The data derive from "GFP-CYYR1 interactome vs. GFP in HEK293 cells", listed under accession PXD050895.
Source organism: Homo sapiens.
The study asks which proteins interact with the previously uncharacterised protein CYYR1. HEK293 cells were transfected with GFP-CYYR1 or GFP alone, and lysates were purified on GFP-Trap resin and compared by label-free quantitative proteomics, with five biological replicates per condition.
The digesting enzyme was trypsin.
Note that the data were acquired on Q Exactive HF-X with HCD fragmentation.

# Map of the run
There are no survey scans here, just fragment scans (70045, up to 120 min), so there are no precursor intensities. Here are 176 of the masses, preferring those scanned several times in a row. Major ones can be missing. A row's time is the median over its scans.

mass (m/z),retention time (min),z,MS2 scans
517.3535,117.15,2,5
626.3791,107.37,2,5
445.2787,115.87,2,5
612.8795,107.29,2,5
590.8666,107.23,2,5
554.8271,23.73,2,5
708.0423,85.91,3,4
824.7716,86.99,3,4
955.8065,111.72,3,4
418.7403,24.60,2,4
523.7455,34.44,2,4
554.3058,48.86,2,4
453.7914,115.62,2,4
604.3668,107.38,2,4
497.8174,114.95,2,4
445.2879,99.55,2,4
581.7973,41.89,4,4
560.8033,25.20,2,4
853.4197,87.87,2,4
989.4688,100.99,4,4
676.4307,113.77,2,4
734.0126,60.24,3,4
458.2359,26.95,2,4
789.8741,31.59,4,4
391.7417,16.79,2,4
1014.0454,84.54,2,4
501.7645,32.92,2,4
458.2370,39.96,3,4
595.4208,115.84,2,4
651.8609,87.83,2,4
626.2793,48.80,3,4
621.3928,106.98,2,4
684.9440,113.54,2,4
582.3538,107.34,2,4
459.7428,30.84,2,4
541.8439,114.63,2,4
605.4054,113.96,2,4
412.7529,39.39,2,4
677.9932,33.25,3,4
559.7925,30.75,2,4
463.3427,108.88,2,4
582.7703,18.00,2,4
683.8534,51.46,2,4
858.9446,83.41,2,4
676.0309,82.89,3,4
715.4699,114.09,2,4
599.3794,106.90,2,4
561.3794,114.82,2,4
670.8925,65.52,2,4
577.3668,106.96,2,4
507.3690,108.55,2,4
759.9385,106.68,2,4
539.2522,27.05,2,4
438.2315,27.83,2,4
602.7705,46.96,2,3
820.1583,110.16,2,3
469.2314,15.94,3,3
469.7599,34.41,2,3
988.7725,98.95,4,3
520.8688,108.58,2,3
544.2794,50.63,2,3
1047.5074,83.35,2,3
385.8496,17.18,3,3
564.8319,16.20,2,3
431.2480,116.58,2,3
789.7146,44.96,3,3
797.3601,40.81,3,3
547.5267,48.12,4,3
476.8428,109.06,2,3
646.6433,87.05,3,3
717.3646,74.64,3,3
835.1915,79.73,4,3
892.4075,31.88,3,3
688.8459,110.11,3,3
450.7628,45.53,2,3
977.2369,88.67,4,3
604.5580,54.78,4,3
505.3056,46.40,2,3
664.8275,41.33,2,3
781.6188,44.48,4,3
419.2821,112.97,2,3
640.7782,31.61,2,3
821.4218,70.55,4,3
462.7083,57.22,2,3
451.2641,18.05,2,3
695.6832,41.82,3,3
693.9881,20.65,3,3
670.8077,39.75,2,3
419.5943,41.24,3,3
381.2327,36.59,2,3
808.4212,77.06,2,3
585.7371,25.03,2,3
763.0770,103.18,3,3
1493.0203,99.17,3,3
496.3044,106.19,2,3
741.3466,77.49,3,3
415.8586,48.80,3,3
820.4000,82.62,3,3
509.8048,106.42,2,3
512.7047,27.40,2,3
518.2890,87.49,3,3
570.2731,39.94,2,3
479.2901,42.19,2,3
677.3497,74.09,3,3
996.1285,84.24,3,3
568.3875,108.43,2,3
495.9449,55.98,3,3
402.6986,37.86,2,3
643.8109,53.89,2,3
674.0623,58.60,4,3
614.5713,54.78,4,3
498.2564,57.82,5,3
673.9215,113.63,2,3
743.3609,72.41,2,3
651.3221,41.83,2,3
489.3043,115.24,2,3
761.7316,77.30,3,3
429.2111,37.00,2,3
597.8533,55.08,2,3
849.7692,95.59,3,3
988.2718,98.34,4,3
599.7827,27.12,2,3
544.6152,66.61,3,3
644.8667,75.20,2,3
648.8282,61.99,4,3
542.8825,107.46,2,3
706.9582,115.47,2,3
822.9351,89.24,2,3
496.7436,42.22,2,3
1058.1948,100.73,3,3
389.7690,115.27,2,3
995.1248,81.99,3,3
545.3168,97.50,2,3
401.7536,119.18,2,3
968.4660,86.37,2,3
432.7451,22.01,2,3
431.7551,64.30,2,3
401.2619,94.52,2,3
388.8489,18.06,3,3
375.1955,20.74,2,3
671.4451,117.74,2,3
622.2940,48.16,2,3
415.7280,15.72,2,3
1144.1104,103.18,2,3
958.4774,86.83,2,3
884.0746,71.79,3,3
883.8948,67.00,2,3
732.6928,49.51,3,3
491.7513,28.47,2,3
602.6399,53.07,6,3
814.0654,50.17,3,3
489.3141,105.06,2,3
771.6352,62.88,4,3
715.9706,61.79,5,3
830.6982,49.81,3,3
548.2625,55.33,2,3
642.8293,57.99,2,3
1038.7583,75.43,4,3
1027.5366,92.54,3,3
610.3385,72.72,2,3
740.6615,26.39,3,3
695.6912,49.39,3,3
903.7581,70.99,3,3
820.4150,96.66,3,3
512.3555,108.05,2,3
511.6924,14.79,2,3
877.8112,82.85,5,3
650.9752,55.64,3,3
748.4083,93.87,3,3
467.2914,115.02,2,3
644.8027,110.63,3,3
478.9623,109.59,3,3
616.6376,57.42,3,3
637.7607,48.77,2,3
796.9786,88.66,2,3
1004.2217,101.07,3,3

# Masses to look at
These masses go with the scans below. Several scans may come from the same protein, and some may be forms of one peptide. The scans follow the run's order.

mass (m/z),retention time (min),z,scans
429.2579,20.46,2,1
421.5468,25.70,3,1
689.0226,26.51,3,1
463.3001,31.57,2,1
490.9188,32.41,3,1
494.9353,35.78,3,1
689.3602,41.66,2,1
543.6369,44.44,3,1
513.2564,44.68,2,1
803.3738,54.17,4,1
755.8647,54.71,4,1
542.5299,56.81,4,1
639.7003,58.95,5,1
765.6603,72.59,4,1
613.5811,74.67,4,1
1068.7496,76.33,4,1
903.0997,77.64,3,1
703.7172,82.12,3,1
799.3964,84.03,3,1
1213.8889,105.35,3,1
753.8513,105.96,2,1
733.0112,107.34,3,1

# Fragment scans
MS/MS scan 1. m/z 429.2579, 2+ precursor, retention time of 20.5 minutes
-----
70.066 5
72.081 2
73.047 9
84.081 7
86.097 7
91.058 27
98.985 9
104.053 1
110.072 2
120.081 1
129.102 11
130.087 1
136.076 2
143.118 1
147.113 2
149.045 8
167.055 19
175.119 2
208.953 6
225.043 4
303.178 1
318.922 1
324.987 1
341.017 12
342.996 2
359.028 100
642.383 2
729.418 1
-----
Possible sequences:
#1 KSPGVEIK: probable
From: BTB/POZ domain-containing protein KCTD3 (KCTD3, Q9Y597)
Fragment annotation: 129.102 (y1-H2O) | 86.097 (imm. L/I) | 84.081 (imm. K-NH3) | 70.066 (imm. P) | 147.113 (y1) | 642.383 (y6) | 72.081 (imm. V) | 729.418 (y7) | 130.087 (y1-NH3)

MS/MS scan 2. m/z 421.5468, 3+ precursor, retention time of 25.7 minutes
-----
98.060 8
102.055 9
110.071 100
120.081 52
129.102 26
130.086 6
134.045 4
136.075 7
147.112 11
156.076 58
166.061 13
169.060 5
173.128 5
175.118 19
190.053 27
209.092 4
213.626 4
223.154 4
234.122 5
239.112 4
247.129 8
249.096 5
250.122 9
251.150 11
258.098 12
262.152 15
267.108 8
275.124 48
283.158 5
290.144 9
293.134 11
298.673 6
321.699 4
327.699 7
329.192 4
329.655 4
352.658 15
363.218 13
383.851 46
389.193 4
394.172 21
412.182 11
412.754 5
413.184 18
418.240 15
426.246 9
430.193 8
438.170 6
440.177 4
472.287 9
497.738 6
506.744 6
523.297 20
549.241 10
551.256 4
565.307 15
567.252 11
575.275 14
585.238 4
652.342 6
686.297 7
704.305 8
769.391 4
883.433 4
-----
Possible sequences:
#1 IHENGFFKDR: confident
From: tRNA N(3)-cytidine methyltransferase METTL2B (METTL2B, Q6P1Q9) (or a close relative)
Fragment annotation: 110.071 (imm. H) | 120.081 (imm. F) | 383.851 (y9+++) | 175.118 (y1) | 418.240 (y3) | 565.307 (y4) | 575.275 (y9++) | 251.150 (b2) | 102.055 (imm. E) | 290.144 (y2) | 506.744 (y8++) | 497.738 (y8-H2O++) | 438.170 (internal HENG) | 283.158 (y4++) | 223.154 (a2) | 769.391 (y6) | 883.433 (y7) | 551.256 (b5)

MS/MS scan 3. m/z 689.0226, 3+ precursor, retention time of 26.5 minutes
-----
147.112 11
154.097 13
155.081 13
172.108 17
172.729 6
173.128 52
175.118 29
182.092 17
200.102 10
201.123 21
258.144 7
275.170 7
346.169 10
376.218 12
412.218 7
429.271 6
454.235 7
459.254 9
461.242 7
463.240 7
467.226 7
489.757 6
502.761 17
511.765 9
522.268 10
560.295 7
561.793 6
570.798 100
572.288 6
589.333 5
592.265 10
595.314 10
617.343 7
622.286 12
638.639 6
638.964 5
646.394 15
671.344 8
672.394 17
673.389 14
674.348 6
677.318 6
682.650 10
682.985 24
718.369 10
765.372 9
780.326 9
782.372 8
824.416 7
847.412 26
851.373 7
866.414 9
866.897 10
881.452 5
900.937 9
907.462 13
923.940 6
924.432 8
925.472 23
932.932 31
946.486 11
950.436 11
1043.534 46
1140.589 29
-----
Possible sequences:
#1 SLEHKTQTPPVEENVTQK: confident
From: tRNA N(3)-cytidine methyltransferase METTL2B (METTL2B, Q6P1Q9)
Fragment annotation: 570.798 (y10++) | 173.128 (a2) | 1043.534 (y9) | 1140.589 (y10) | 847.412 (y7) | 925.472 (b8) | 201.123 (b2) | 502.761 (b9-H2O++) | 907.462 (b8-H2O) | 376.218 (y3) | 946.486 (y8) | 147.112 (y1) | 522.268 (y9++) | 718.369 (y6) | 595.314 (b5) | 511.765 (b9++) | 459.254 (internal KTQT) | 467.226 (b4) | 560.295 (b10++) | 258.144 (y2-NH3) | 454.235 (b8-H2O++) | 463.240 (b8++) | 824.416 (b7) | 275.170 (y2) | 674.348 (b12++) | 561.793 (y10-H2O++) | 589.333 (y5)

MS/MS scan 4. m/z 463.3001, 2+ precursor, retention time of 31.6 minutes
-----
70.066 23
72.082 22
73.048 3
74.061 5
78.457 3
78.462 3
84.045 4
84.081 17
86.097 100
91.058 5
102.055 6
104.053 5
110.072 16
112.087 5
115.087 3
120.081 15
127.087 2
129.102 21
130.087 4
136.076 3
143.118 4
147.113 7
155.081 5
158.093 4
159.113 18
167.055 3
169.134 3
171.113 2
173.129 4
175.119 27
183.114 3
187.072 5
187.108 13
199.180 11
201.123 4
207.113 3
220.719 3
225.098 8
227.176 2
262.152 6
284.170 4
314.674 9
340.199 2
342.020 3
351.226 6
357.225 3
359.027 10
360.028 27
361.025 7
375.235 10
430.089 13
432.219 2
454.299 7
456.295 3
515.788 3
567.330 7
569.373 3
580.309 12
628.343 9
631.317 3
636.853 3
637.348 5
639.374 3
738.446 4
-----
Possible sequences:
#1 LSRLPLAR: confident
From: DNA polymerase epsilon subunit 4 (POLE4, Q9NR33)
Fragment annotation: 86.097 (imm. L/I) | 175.119 (y1) | 70.066 (imm. P) | 454.299 (prec-H2O++) | 112.087 (imm. R-NH3) | 158.093 (y1-NH3) | 201.123 (b2) | 173.129 (a2) | 183.114 (b2-H2O) | 569.373 (y5) | 456.295 (y4) | 357.225 (b3) | 340.199 (b3-NH3)

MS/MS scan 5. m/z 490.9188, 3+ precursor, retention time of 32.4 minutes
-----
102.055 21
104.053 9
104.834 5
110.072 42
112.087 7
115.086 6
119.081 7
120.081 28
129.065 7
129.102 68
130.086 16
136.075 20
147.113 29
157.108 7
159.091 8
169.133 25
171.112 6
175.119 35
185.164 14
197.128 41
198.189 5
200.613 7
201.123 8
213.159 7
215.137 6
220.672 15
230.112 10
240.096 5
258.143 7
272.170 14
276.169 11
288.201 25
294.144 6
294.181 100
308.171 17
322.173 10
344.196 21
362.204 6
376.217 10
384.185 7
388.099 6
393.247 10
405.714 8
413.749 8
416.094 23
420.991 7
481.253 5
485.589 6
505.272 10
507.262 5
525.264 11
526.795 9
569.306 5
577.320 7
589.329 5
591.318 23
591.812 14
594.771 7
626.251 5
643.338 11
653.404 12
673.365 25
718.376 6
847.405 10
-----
Relative to scan 3, this peptide measures about 594.31 Da lighter. Shared peaks include that scan's y1, y3, y5, y6 and y7.
Possible sequences:
#1 TQTPPVEENVTQK: probable
From: tRNA N(3)-cytidine methyltransferase METTL2B (METTL2B, Q6P1Q9)
Fragment annotation: 129.102 (y1-H2O) | 147.113 (y1) | 102.055 (imm. E) | 130.086 (y1-NH3) | 525.264 (b5) | 376.217 (y3) | 230.112 (b2) | 847.405 (y7) | 258.143 (y2-NH3) | 718.376 (y6) | 507.262 (b5-H2O) | 589.329 (y5)

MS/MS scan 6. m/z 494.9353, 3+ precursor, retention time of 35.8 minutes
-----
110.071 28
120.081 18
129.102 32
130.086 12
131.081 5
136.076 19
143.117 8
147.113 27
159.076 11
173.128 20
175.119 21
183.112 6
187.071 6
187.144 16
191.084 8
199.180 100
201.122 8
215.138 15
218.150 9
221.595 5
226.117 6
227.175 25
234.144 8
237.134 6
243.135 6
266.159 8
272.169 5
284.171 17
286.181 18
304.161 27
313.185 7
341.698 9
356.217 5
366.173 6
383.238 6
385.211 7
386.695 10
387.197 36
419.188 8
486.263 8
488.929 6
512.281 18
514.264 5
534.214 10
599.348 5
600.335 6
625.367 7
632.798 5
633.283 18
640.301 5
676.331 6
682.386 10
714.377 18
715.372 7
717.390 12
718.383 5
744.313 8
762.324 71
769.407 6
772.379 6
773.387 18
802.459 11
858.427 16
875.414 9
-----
Possible sequences:
#1 SLRELDSGLEVHK: confident
From: BTB/POZ domain-containing protein KCTD3 (KCTD3, Q9Y597)
Fragment annotation: 129.102 (y1-H2O) | 110.071 (imm. H) | 147.113 (y1) | 173.128 (a2) | 512.281 (y4) | 714.377 (b6) | 284.171 (y2) | 858.427 (b8) | 130.086 (y1-NH3) | 682.386 (y6) | 341.698 (y6++) | 486.263 (b4) | 201.122 (b2) | 266.159 (y2-H2O) | 385.211 (y7++) | 313.185 (y5++) | 625.367 (y5) | 383.238 (y3) | 366.173 (internal EVH) | 488.929 (prec-H2O+++) | 769.407 (y7) | 183.112 (b2-H2O) | 599.348 (b5)

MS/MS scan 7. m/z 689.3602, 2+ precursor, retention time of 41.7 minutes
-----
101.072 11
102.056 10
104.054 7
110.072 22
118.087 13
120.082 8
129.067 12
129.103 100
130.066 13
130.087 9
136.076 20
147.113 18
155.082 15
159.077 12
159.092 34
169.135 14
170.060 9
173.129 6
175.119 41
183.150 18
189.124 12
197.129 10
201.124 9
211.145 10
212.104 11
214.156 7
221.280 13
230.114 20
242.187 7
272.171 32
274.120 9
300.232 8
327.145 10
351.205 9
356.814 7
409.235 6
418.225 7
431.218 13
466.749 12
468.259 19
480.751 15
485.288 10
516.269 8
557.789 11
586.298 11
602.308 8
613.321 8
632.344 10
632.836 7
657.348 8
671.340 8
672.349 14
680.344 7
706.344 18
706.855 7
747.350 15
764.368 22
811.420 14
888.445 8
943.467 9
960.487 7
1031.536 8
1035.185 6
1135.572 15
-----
Possible sequences:
#1 QLGEHGAAPVATGAV: probable
From: Isoform 2 of Uncharacterized protein C15orf39 (C15orf39, Q6ZRI6-2)
Fragment annotation: 764.368 (b8) | 110.072 (imm. H) | 230.114 (internal ATG) | 480.751 (b10++) | 747.350 (b8-NH3) | 118.087 (y1) | 431.218 (b9++) | 189.124 (y2) | 466.749 (y11-H2O++) | 586.298 (b13-H2O++) | 101.072 (a1) | 212.104 (internal ATG-H2O) | 557.789 (b12-H2O++) | 102.056 (imm. E) | 943.467 (b10-NH3) | 1031.536 (b11) | 516.269 (b11++) | 960.487 (b10) | 680.344 (prec-H2O++) | 418.225 (y5) | 214.156 (a2)

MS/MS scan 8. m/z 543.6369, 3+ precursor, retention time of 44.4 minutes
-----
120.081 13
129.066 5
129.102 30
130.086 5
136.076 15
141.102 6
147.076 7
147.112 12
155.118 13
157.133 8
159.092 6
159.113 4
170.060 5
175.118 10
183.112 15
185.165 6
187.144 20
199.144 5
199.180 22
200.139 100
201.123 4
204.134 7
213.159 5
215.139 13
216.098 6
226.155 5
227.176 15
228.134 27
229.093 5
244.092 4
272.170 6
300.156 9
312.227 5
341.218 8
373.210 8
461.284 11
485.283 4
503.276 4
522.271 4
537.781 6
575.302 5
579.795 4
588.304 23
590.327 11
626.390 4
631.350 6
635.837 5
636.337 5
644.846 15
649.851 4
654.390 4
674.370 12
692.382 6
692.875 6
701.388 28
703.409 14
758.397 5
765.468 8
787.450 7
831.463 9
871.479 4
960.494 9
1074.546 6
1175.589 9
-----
Possible sequences:
#1 NILLTNEQLESARK: confident
From: Sideroflexin-1 (SFXN1, Q9H9B4)
Fragment annotation: 200.139 (a2) | 129.102 (y1-H2O) | 701.388 (y12++) | 228.134 (b2) | 588.304 (y10++) | 199.180 (internal IL-CO) | 187.144 (internal LT-CO) | 644.846 (y11++) | 227.176 (internal IL) | 703.409 (y6) | 215.139 (internal LT) | 147.112 (y1) | 590.327 (y5) | 461.284 (y4) | 1175.589 (y10) | 831.463 (y7) | 341.218 (b3) | 1074.546 (y9) | 537.781 (y9++) | 216.098 (internal TN) | 692.875 (y12-NH3++) | 692.382 (y12-H2O++) | 130.086 (y1-NH3) | 636.337 (y11-NH3++) | 635.837 (y11-H2O++) | 579.795 (y10-NH3++) | 244.092 (internal NE)

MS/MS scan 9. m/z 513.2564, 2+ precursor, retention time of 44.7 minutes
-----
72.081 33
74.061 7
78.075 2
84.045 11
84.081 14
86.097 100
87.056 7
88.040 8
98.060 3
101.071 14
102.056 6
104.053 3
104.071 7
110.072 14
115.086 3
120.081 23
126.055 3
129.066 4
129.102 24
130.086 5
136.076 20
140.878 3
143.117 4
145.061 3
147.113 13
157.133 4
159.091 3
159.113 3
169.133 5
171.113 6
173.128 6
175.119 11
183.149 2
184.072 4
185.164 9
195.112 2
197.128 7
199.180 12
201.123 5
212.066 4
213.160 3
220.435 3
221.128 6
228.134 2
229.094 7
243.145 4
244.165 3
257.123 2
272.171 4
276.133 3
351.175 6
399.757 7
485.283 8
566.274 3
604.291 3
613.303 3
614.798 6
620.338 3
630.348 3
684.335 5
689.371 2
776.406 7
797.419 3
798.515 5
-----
Possible sequences:
#1 NNLASCYLK: confident
From: Kinesin light chain 1 (KLC1, Q07866) (or a close relative)
Fragment annotation: 86.097 (imm. L/I) | 129.102 (y1-H2O) | 136.076 (imm. Y) | 84.081 (imm. K-NH3) | 147.113 (y1) | 87.056 (a1) | 229.094 (b2) | 130.086 (y1-NH3) | 684.335 (y6) | 212.066 (b2-NH3) | 613.303 (y5) | 797.419 (y7)

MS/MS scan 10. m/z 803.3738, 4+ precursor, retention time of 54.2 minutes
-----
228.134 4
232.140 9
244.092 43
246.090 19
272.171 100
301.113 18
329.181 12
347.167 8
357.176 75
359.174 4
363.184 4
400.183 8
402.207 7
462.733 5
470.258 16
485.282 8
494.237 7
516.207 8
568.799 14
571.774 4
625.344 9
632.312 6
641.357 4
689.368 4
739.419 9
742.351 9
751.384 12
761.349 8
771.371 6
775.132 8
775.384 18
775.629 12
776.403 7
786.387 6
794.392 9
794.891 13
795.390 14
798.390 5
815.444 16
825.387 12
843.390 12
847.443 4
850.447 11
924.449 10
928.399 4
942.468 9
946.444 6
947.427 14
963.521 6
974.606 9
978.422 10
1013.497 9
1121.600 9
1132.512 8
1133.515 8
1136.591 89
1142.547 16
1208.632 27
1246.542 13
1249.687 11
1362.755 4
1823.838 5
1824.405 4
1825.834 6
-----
Possible sequences:
#1 AYHEQLTVAEITNACFEPANQM(diox)VKCDPR: unlikely
#2 AYHEQLTVAEITNAC(diox)FEPANQMVKCDPR: unlikely
#3 AYHEQLTVAEITNACFEPANQMVKC(diox)DPR: unlikely
Positional isomers that this scan does not fully resolve.
From: Tubulin alpha-1C chain (TUBA1C, Q9BQE3), if the peptide is right
Fragment annotation under the best match: 272.171 (y2) | 1142.547 (b10) | 843.390 (b7) | 825.387 (b7-H2O) | 329.181 (internal ITN) | 978.422 (y17++) | 924.449 (b8-H2O) | 942.468 (b8) | 742.351 (b6) | 1013.497 (b9) | 771.371 (b14++) | 462.733 (b8-H2O++) | 571.774 (b10++)

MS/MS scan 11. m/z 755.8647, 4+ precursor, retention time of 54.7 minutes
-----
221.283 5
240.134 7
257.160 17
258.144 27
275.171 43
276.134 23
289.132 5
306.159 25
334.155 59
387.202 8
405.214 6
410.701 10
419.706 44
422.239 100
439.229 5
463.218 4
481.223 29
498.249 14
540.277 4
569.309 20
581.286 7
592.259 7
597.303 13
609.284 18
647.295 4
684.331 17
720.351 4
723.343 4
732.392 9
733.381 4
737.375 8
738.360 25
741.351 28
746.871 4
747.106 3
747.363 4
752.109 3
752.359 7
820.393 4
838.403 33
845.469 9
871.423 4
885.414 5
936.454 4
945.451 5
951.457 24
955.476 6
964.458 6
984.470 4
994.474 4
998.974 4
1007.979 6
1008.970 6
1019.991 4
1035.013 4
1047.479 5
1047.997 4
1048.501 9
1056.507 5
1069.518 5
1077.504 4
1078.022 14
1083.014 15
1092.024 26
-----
Possible sequences: no peptide assigned

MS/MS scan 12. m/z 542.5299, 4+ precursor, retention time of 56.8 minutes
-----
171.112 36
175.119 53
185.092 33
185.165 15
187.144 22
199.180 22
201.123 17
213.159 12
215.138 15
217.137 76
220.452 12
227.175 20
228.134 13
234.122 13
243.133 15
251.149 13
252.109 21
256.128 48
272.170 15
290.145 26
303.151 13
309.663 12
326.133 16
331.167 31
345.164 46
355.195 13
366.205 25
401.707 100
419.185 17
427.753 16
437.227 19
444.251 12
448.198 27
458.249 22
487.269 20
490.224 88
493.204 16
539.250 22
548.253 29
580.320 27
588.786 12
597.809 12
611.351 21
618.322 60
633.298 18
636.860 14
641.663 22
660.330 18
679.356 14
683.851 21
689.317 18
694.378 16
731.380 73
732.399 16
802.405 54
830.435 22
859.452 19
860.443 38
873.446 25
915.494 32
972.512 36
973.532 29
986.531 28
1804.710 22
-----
Possible sequences:
#1 MLHNHFDLSVIELKAEDR: confident
From: Cell division control protein 45 homolog (CDC45, O75419)
Fragment annotation: 490.224 (y4) | 217.137 (a2) | 618.322 (y5) | 175.119 (y1) | 860.443 (y7) | 973.532 (y8) | 548.253 (b9++) | 448.198 (b7++) | 580.320 (y10++) | 290.145 (y2) | 366.205 (y6++) | 641.663 (y16+++) | 830.435 (b14-H2O++) | 539.250 (b9-H2O++) | 487.269 (y8++) | 633.298 (b5) | 419.185 (y3) | 694.378 (y12++) | 679.356 (y17+++) | 636.860 (y11++) | 588.786 (b10-H2O++) | 309.663 (y5++)

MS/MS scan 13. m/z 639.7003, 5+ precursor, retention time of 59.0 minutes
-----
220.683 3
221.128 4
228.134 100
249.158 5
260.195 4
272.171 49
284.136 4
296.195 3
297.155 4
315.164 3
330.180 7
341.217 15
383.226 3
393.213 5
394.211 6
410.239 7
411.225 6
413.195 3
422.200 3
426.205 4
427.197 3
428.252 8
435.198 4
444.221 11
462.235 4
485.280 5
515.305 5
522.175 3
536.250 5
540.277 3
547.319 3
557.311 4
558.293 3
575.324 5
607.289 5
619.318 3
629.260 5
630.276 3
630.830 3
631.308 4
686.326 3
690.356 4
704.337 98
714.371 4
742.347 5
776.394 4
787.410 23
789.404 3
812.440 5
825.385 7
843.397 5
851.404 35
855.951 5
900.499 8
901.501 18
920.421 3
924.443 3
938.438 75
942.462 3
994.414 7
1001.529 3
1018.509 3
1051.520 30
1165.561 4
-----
Possible sequences:
#1 AYHEQLTVAEITNACFEPANQM(ox)VKCDPR: possible
From: Tubulin alpha-1C chain (TUBA1C, Q9BQE3), if the peptide is right
Fragment annotation: 272.171 (y2) | 825.385 (b7-H2O) | 843.397 (b7) | 742.347 (b6) | 629.260 (b5) | 924.443 (b8-H2O) | 942.462 (b8) | 619.318 (b11-H2O++) | 413.195 (b7-H2O++) | 422.200 (b7++)
Likely also present: LNISFPATGCQK, charge 2, m/z 639.83; its peaks: 228.134 (b2) | 341.217 (b3) | 435.198 (y4) | 536.250 (y5) | 704.337 (y7) | 851.404 (y8) | 938.438 (y9) | 1051.520 (y10) | 1165.561 (y11)

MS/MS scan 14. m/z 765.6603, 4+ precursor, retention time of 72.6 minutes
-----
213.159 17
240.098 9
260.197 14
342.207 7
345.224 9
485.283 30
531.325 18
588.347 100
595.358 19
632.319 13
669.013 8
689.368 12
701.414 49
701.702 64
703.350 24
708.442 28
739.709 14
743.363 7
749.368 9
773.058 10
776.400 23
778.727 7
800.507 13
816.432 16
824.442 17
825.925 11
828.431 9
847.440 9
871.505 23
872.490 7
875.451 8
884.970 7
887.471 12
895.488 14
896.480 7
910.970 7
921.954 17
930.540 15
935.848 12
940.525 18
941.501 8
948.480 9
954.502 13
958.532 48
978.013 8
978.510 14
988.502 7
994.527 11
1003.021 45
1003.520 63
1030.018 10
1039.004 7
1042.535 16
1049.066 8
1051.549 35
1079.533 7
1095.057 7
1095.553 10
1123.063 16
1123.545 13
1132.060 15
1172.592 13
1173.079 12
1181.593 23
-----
Possible sequences:
#1 LREPVLYSPPSAVFVEPNRNEYLELK: probable
From: SLIT and NTRK-like protein 5 (SLITRK5, O94991)
Fragment annotation: 1003.520 (y17++ 13C) | 958.532 (b8) | 1003.021 (y17++) | 1051.549 (y18++) | 708.442 (b6) | 871.505 (b7) | 595.358 (b5) | 940.525 (b8-H2O) | 1042.535 (y18-H2O++) | 930.540 (a8) | 260.197 (y2) | 954.502 (y16++) | 825.925 (y13++) | 994.527 (y17-NH3++) | 1095.553 (y19++ 13C) | 941.501 (b17++) | 669.013 (y17+++) | 875.451 (y14++) | 910.970 (y15++) | 1095.057 (y19++)

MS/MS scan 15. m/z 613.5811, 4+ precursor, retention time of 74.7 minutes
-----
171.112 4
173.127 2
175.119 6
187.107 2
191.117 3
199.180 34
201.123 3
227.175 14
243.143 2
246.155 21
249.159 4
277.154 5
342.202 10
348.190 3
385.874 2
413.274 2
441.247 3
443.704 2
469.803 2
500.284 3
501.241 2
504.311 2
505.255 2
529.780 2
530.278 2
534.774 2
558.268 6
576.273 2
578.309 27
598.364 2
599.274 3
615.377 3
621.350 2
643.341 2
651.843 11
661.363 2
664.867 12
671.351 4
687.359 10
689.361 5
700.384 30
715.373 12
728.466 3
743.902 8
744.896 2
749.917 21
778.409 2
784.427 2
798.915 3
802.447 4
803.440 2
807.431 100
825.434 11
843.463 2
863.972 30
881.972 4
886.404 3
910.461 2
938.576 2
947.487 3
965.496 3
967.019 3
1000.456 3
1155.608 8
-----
Possible sequences:
#1 IGSGGFGLIYLAFPTNKPEKDAR: confident
From: Serine/threonine-protein kinase VRK2 (VRK2, Q86Y07)
Fragment annotation: 578.309 (y10++) | 246.155 (y2) | 715.373 (y6) | 825.434 (y14++) | 651.843 (y11++) | 687.359 (y12++) | 743.902 (y13++) | 1155.608 (y10) | 175.119 (y1) | 558.268 (b7-H2O) | 689.361 (b8) | 171.112 (b2) | 802.447 (b9) | 671.351 (b8-H2O) | 881.972 (y15++) | 965.496 (b10) | 441.247 (internal PTNK) | 348.190 (internal YLA) | 967.019 (y17++) | 947.487 (b10-H2O) | 530.278 (y9++ 13C) | 784.427 (b9-H2O) | 529.780 (y9++) | 661.363 (a8) | 576.273 (b7) | 385.874 (y10+++) | 843.463 (y7) | 501.241 (b6-H2O)

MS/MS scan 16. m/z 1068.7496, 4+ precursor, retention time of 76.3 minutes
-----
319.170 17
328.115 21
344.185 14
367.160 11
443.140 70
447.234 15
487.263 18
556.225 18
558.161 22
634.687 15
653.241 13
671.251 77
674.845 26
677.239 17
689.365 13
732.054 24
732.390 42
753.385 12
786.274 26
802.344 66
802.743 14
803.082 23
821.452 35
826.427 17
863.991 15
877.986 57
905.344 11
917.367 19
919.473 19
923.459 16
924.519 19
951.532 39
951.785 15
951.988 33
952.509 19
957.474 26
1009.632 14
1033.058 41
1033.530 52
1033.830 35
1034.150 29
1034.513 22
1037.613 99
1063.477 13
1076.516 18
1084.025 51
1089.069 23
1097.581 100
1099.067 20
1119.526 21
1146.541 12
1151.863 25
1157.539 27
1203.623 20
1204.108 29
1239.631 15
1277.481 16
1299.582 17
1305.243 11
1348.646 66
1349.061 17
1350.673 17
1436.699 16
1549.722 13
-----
Possible sequences:
#1 QQALLRPRPGQATSHIFYEPDAYDDLDQEDPDDDLDI: probable
From: Elongator complex protein 5 (ELP5, Q8TE02)
Fragment annotation: 1097.581 (b19++) | 671.251 (internal PDDDLD) | 443.140 (internal DPDD) | 802.344 (y7) | 877.986 (b16++) | 732.390 (b19+++ 13C) | 1033.058 (b18++) | 951.532 (b17++) | 821.452 (b15++) | 1157.539 (b30+++) | 957.474 (b25+++) | 732.054 (b19+++) | 803.082 (b21+++ 13C) | 1089.069 (b19-NH3++) | 328.115 (internal DPD) | 1203.623 (b21++) | 917.367 (y8) | 556.225 (internal PDDDL) | 826.427 (b22+++) | 677.239 (internal PDAYDD) | 634.687 (b17+++) | 802.743 (b21+++) | 1549.722 (b27++)

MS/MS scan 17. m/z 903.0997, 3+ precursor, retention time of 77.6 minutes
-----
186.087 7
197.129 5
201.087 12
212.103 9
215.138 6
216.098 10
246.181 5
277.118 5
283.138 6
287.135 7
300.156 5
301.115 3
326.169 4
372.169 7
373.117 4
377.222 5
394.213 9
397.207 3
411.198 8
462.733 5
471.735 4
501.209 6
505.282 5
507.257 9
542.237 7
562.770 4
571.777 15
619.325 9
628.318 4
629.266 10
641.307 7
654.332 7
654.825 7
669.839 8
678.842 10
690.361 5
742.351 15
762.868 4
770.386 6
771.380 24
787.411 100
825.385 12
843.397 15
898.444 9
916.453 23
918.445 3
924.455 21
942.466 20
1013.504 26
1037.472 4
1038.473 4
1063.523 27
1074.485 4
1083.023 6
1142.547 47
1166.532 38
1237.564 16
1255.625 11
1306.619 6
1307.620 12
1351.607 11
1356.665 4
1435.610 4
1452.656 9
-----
Possible sequences:
#1 AYHEQLTVAEITNACFEPANQMVK: confident
From: Tubulin alpha-1C chain (TUBA1C, Q9BQE3)
Fragment annotation: 787.411 (y7) | 1142.547 (b10) | 1166.532 (y10) | 1063.523 (y9) | 1013.504 (b9) | 771.380 (b14++) | 916.453 (y8) | 924.455 (b8-H2O) | 942.466 (b8) | 1237.564 (y11) | 742.351 (b6) | 843.397 (b7) | 571.777 (b10++) | 825.385 (b7-H2O) | 201.087 (internal AE) | 1351.607 (y12) | 1255.625 (b11) | 678.842 (b12++) | 216.098 (internal TN) | 629.266 (b5) | 1452.656 (y13) | 507.257 (b9++) | 394.213 (y7++) | 898.444 (y8-H2O) | 619.325 (y5) | 411.198 (internal PANQ) | 669.839 (b12-H2O++) | 641.307 (internal PANQMV) | 372.169 (b3) | 542.237 (internal PANQM) | 186.087 (internal NA) | 287.135 (internal TNA) | 215.138 (internal LT) | 770.386 (y7-NH3) | 283.138 (internal PAN) | 501.209 (b4) | 277.118 (internal FE) | 197.129 (internal LT-H2O) | 300.156 (internal VAE) | 377.222 (y3) | 505.282 (y4) | 246.181 (y2) | 690.361 (y6) | 462.733 (b8-H2O++) | 628.318 (b11++) | 762.868 (b14-NH3++) | 1356.665 (b12) | 471.735 (b8++) | 562.770 (b10-H2O++)

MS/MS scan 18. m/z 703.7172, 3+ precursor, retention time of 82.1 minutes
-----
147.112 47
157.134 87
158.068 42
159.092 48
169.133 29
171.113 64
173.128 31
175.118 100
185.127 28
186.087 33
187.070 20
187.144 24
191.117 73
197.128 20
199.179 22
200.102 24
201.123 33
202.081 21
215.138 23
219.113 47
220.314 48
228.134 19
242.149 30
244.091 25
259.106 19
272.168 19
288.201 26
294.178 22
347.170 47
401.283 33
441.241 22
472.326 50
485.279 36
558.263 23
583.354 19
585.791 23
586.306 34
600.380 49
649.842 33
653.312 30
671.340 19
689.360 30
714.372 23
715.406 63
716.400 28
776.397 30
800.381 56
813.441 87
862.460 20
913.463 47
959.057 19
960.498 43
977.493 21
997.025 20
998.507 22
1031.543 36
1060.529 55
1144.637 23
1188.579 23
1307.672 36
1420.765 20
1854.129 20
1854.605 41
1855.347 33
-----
Compared with scan 15, the neutral mass is about 342.17 Da lighter. Recurring here: scan 15's b2 and b8. Moved by the same mass: that scan's y10 to 813.441 (y7 here).
Possible sequences:
#1 IGSGGFGLIYLAFPTNKPEK: probable
From: Serine/threonine-protein kinase VRK2 (VRK2, Q86Y07)
Fragment annotation: 813.441 (y7) | 171.113 (b2) | 147.112 (y1) | 960.498 (y8) | 1031.543 (y9) | 689.360 (b8) | 242.149 (y4-H2O++) | 716.400 (y6) | 558.263 (b7-H2O) | 1144.637 (y10) | 441.241 (internal PTNK) | 202.081 (internal GSG) | 1420.765 (y12) | 671.340 (b8-H2O)

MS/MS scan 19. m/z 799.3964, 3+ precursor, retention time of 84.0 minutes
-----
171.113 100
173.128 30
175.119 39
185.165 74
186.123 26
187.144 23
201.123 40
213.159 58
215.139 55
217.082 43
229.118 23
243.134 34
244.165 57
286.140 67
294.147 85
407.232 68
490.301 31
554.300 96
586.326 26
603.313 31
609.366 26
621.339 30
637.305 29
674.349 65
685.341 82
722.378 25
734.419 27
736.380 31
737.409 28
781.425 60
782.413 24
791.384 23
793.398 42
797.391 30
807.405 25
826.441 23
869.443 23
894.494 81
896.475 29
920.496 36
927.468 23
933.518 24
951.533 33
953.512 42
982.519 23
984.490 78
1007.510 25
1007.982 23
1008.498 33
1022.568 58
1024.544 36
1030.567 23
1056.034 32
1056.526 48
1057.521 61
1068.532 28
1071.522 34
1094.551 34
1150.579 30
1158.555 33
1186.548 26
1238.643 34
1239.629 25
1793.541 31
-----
Possible sequences:
#1 GLDPERIIGATDSSGELMFLM(ox)K: confident
From: Chromobox protein homolog 3 (CBX3, Q13185)
Fragment annotation: 171.113 (b2) | 554.300 (y4) | 294.147 (y2) | 685.341 (y5) | 894.494 (b8) | 984.490 (y8) | 407.232 (y3) | 286.140 (b3) | 781.425 (b7) | 1022.568 (b10) | 215.139 (internal EL-CO) | 217.082 (internal TD) | 793.398 (prec-H2O+++) | 201.123 (internal LD-CO) | 920.496 (y8-CH4SO) | 1094.551 (y10-CH4SO) | 243.134 (internal EL) | 1071.522 (y9) | 1238.643 (b12) | 951.533 (b9) | 1158.555 (y10) | 1056.034 (y19++) | 490.301 (y4-CH4SO) | 1007.510 (y18++) | 933.518 (b9-H2O) | 229.118 (internal LD) | 927.468 (y7) | 791.384 (b16-NH3++)

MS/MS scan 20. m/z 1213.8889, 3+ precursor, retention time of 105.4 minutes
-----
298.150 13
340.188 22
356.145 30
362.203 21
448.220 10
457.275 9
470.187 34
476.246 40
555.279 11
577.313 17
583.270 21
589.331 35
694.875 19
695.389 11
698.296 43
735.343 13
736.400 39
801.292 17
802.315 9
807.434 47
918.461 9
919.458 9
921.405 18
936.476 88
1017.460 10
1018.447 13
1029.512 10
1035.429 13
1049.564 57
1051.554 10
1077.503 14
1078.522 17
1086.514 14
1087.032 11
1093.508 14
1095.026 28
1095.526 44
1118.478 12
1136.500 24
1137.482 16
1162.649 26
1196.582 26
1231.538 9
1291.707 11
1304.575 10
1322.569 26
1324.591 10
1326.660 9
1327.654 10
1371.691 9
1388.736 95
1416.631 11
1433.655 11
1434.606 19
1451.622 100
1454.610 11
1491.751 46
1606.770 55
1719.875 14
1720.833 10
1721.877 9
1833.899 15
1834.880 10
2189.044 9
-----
Possible sequences:
#1 WKGFTDADNTWEPEENLDCPELIEAFLNSQK: confident
From: Chromobox protein homolog 3 (CBX3, Q13185)
Fragment annotation: 1451.622 (b12) | 1388.736 (y12) | 936.476 (y8) | 1049.564 (y9) | 1606.770 (y14) | 807.434 (y7) | 1491.751 (y13) | 1095.526 (y19++ 13C) | 698.296 (internal PEENLD) | 476.246 (y4) | 736.400 (y6) | 589.331 (y5) | 470.187 (internal PEEN) | 356.145 (internal EPE) | 1095.026 (y19++) | 1322.569 (b11) | 1162.649 (y10) | 1136.500 (b10) | 340.188 (internal PEL) | 362.203 (y3) | 583.270 (internal PEENL) | 1434.606 (b12-NH3) | 694.875 (y12++) | 921.405 (b8) | 1833.899 (y16) | 1719.875 (y15) | 1086.514 (y19-NH3++) | 735.343 (b6) | 298.150 (b2-NH3) | 1118.478 (b10-H2O) | 1291.707 (y11) | 1304.575 (b11-H2O) | 1017.460 (b17++) | 2189.044 (y19) | 919.458 (y8-NH3) | 918.461 (y8-H2O)

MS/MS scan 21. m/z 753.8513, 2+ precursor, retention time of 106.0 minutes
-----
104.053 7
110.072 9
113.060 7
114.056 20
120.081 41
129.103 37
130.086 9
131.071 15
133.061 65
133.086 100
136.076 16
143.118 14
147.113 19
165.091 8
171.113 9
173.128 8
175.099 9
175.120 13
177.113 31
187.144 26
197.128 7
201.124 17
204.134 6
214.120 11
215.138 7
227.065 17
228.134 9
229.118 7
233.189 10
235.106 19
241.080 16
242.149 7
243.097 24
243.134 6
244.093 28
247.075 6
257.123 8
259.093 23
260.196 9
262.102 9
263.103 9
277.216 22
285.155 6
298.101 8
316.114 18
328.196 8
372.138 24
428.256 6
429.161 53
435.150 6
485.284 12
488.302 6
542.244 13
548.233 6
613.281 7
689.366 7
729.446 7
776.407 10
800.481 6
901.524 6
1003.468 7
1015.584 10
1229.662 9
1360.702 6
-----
Possible sequences:
#1 DFGDLDLNLIEEN: confident
From: Protein FAM53C (FAM53C, Q9NYF3)
Fragment annotation: 133.061 (y1) | 120.081 (imm. F) | 244.093 (y2-H2O) | 235.106 (a2) | 263.103 (b2) | 262.102 (y2) | 1003.468 (b9) | 435.150 (b4) | 548.233 (b5)

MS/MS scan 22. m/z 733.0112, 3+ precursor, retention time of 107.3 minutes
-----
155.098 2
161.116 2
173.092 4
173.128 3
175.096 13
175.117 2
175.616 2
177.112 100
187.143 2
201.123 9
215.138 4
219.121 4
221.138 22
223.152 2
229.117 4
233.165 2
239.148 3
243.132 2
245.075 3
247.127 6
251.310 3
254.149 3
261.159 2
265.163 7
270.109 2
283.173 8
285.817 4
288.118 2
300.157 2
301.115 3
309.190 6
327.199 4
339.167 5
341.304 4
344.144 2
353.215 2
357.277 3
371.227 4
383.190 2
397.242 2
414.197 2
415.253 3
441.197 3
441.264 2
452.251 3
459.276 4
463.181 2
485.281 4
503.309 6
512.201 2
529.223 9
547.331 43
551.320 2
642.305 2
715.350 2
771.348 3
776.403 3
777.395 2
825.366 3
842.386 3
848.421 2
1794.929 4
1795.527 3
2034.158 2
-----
Possible sequences:
#1 DLDNAIEAVDEFAFLEGTLD: probable
From: DNA polymerase epsilon subunit 4 (POLE4, Q9NR33)
Fragment annotation: 201.123 (a2) | 529.223 (b5) | 247.127 (y2) | 229.117 (b2) | 771.348 (b7) | 842.386 (b8) | 825.366 (b8-NH3) | 642.305 (b6) | 344.144 (b3) | 512.201 (b5-NH3)

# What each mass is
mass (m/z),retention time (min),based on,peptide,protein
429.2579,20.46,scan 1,KSPGVEIK,KCTD3
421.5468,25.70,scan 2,IHENGFFKDR,METTL2B (or a close relative)
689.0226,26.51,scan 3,SLEHKTQTPPVEENVTQK,METTL2B
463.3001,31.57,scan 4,LSRLPLAR,POLE4
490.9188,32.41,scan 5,TQTPPVEENVTQK,METTL2B
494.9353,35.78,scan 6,SLRELDSGLEVHK,KCTD3
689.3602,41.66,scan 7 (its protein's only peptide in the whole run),QLGEHGAAPVATGAV,C15orf39 (rests on one peptide)
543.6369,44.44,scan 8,NILLTNEQLESARK,SFXN1
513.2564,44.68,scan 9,NNLASCYLK,KLC1 (or a close relative)
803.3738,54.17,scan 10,AYHEQLTVAEITNACFEPANQM(diox)VKCDPR (only a guess),"TUBA1C, if the peptide is right"
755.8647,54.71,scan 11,unknown,-
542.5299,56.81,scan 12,MLHNHFDLSVIELKAEDR,CDC45
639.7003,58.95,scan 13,AYHEQLTVAEITNACFEPANQM(ox)VKCDPR (uncertain),"TUBA1C, if the peptide is right"
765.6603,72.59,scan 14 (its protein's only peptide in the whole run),LREPVLYSPPSAVFVEPNRNEYLELK,SLITRK5 (rests on one peptide)
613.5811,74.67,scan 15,IGSGGFGLIYLAFPTNKPEKDAR,VRK2
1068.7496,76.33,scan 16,QQALLRPRPGQATSHIFYEPDAYDDLDQEDPDDDLDI,ELP5
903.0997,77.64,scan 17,AYHEQLTVAEITNACFEPANQMVK,TUBA1C
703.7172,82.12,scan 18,IGSGGFGLIYLAFPTNKPEK,VRK2
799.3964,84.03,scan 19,GLDPERIIGATDSSGELMFLM(ox)K,CBX3
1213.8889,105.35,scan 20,WKGFTDADNTWEPEENLDCPELIEAFLNSQK,CBX3
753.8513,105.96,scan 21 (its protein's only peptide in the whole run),DFGDLDLNLIEEN,FAM53C (rests on one peptide)
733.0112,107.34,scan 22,DLDNAIEAVDEFAFLEGTLD,POLE4

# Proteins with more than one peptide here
- Scans 1 and 6: 2 peptides of BTB/POZ domain-containing protein KCTD3 (KCTD3, Q9Y597). These scans cover residues 710-730 of its 815 residues.
- Scans 2, 3 and 5: 3 peptides of tRNA N(3)-cytidine methyltransferase METTL2B (METTL2B, Q6P1Q9). These scans cover residues 84-93 and 147-164 of its 378 residues. 1 of the peptides could also come from a close relative.
- Scans 4 and 22: 2 peptides of DNA polymerase epsilon subunit 4 (POLE4, Q9NR33). These scans cover residues 38-45 and 98-117 of its 117 residues.
- Scans 15 and 18: 2 peptides of Serine/threonine-protein kinase VRK2 (VRK2, Q86Y07). These scans cover residues 35-57 of its 508 residues.
- Scans 19 and 20: 2 peptides of Chromobox protein homolog 3 (CBX3, Q13185). These scans cover residues 51-81 and 120-141 of its 183 residues.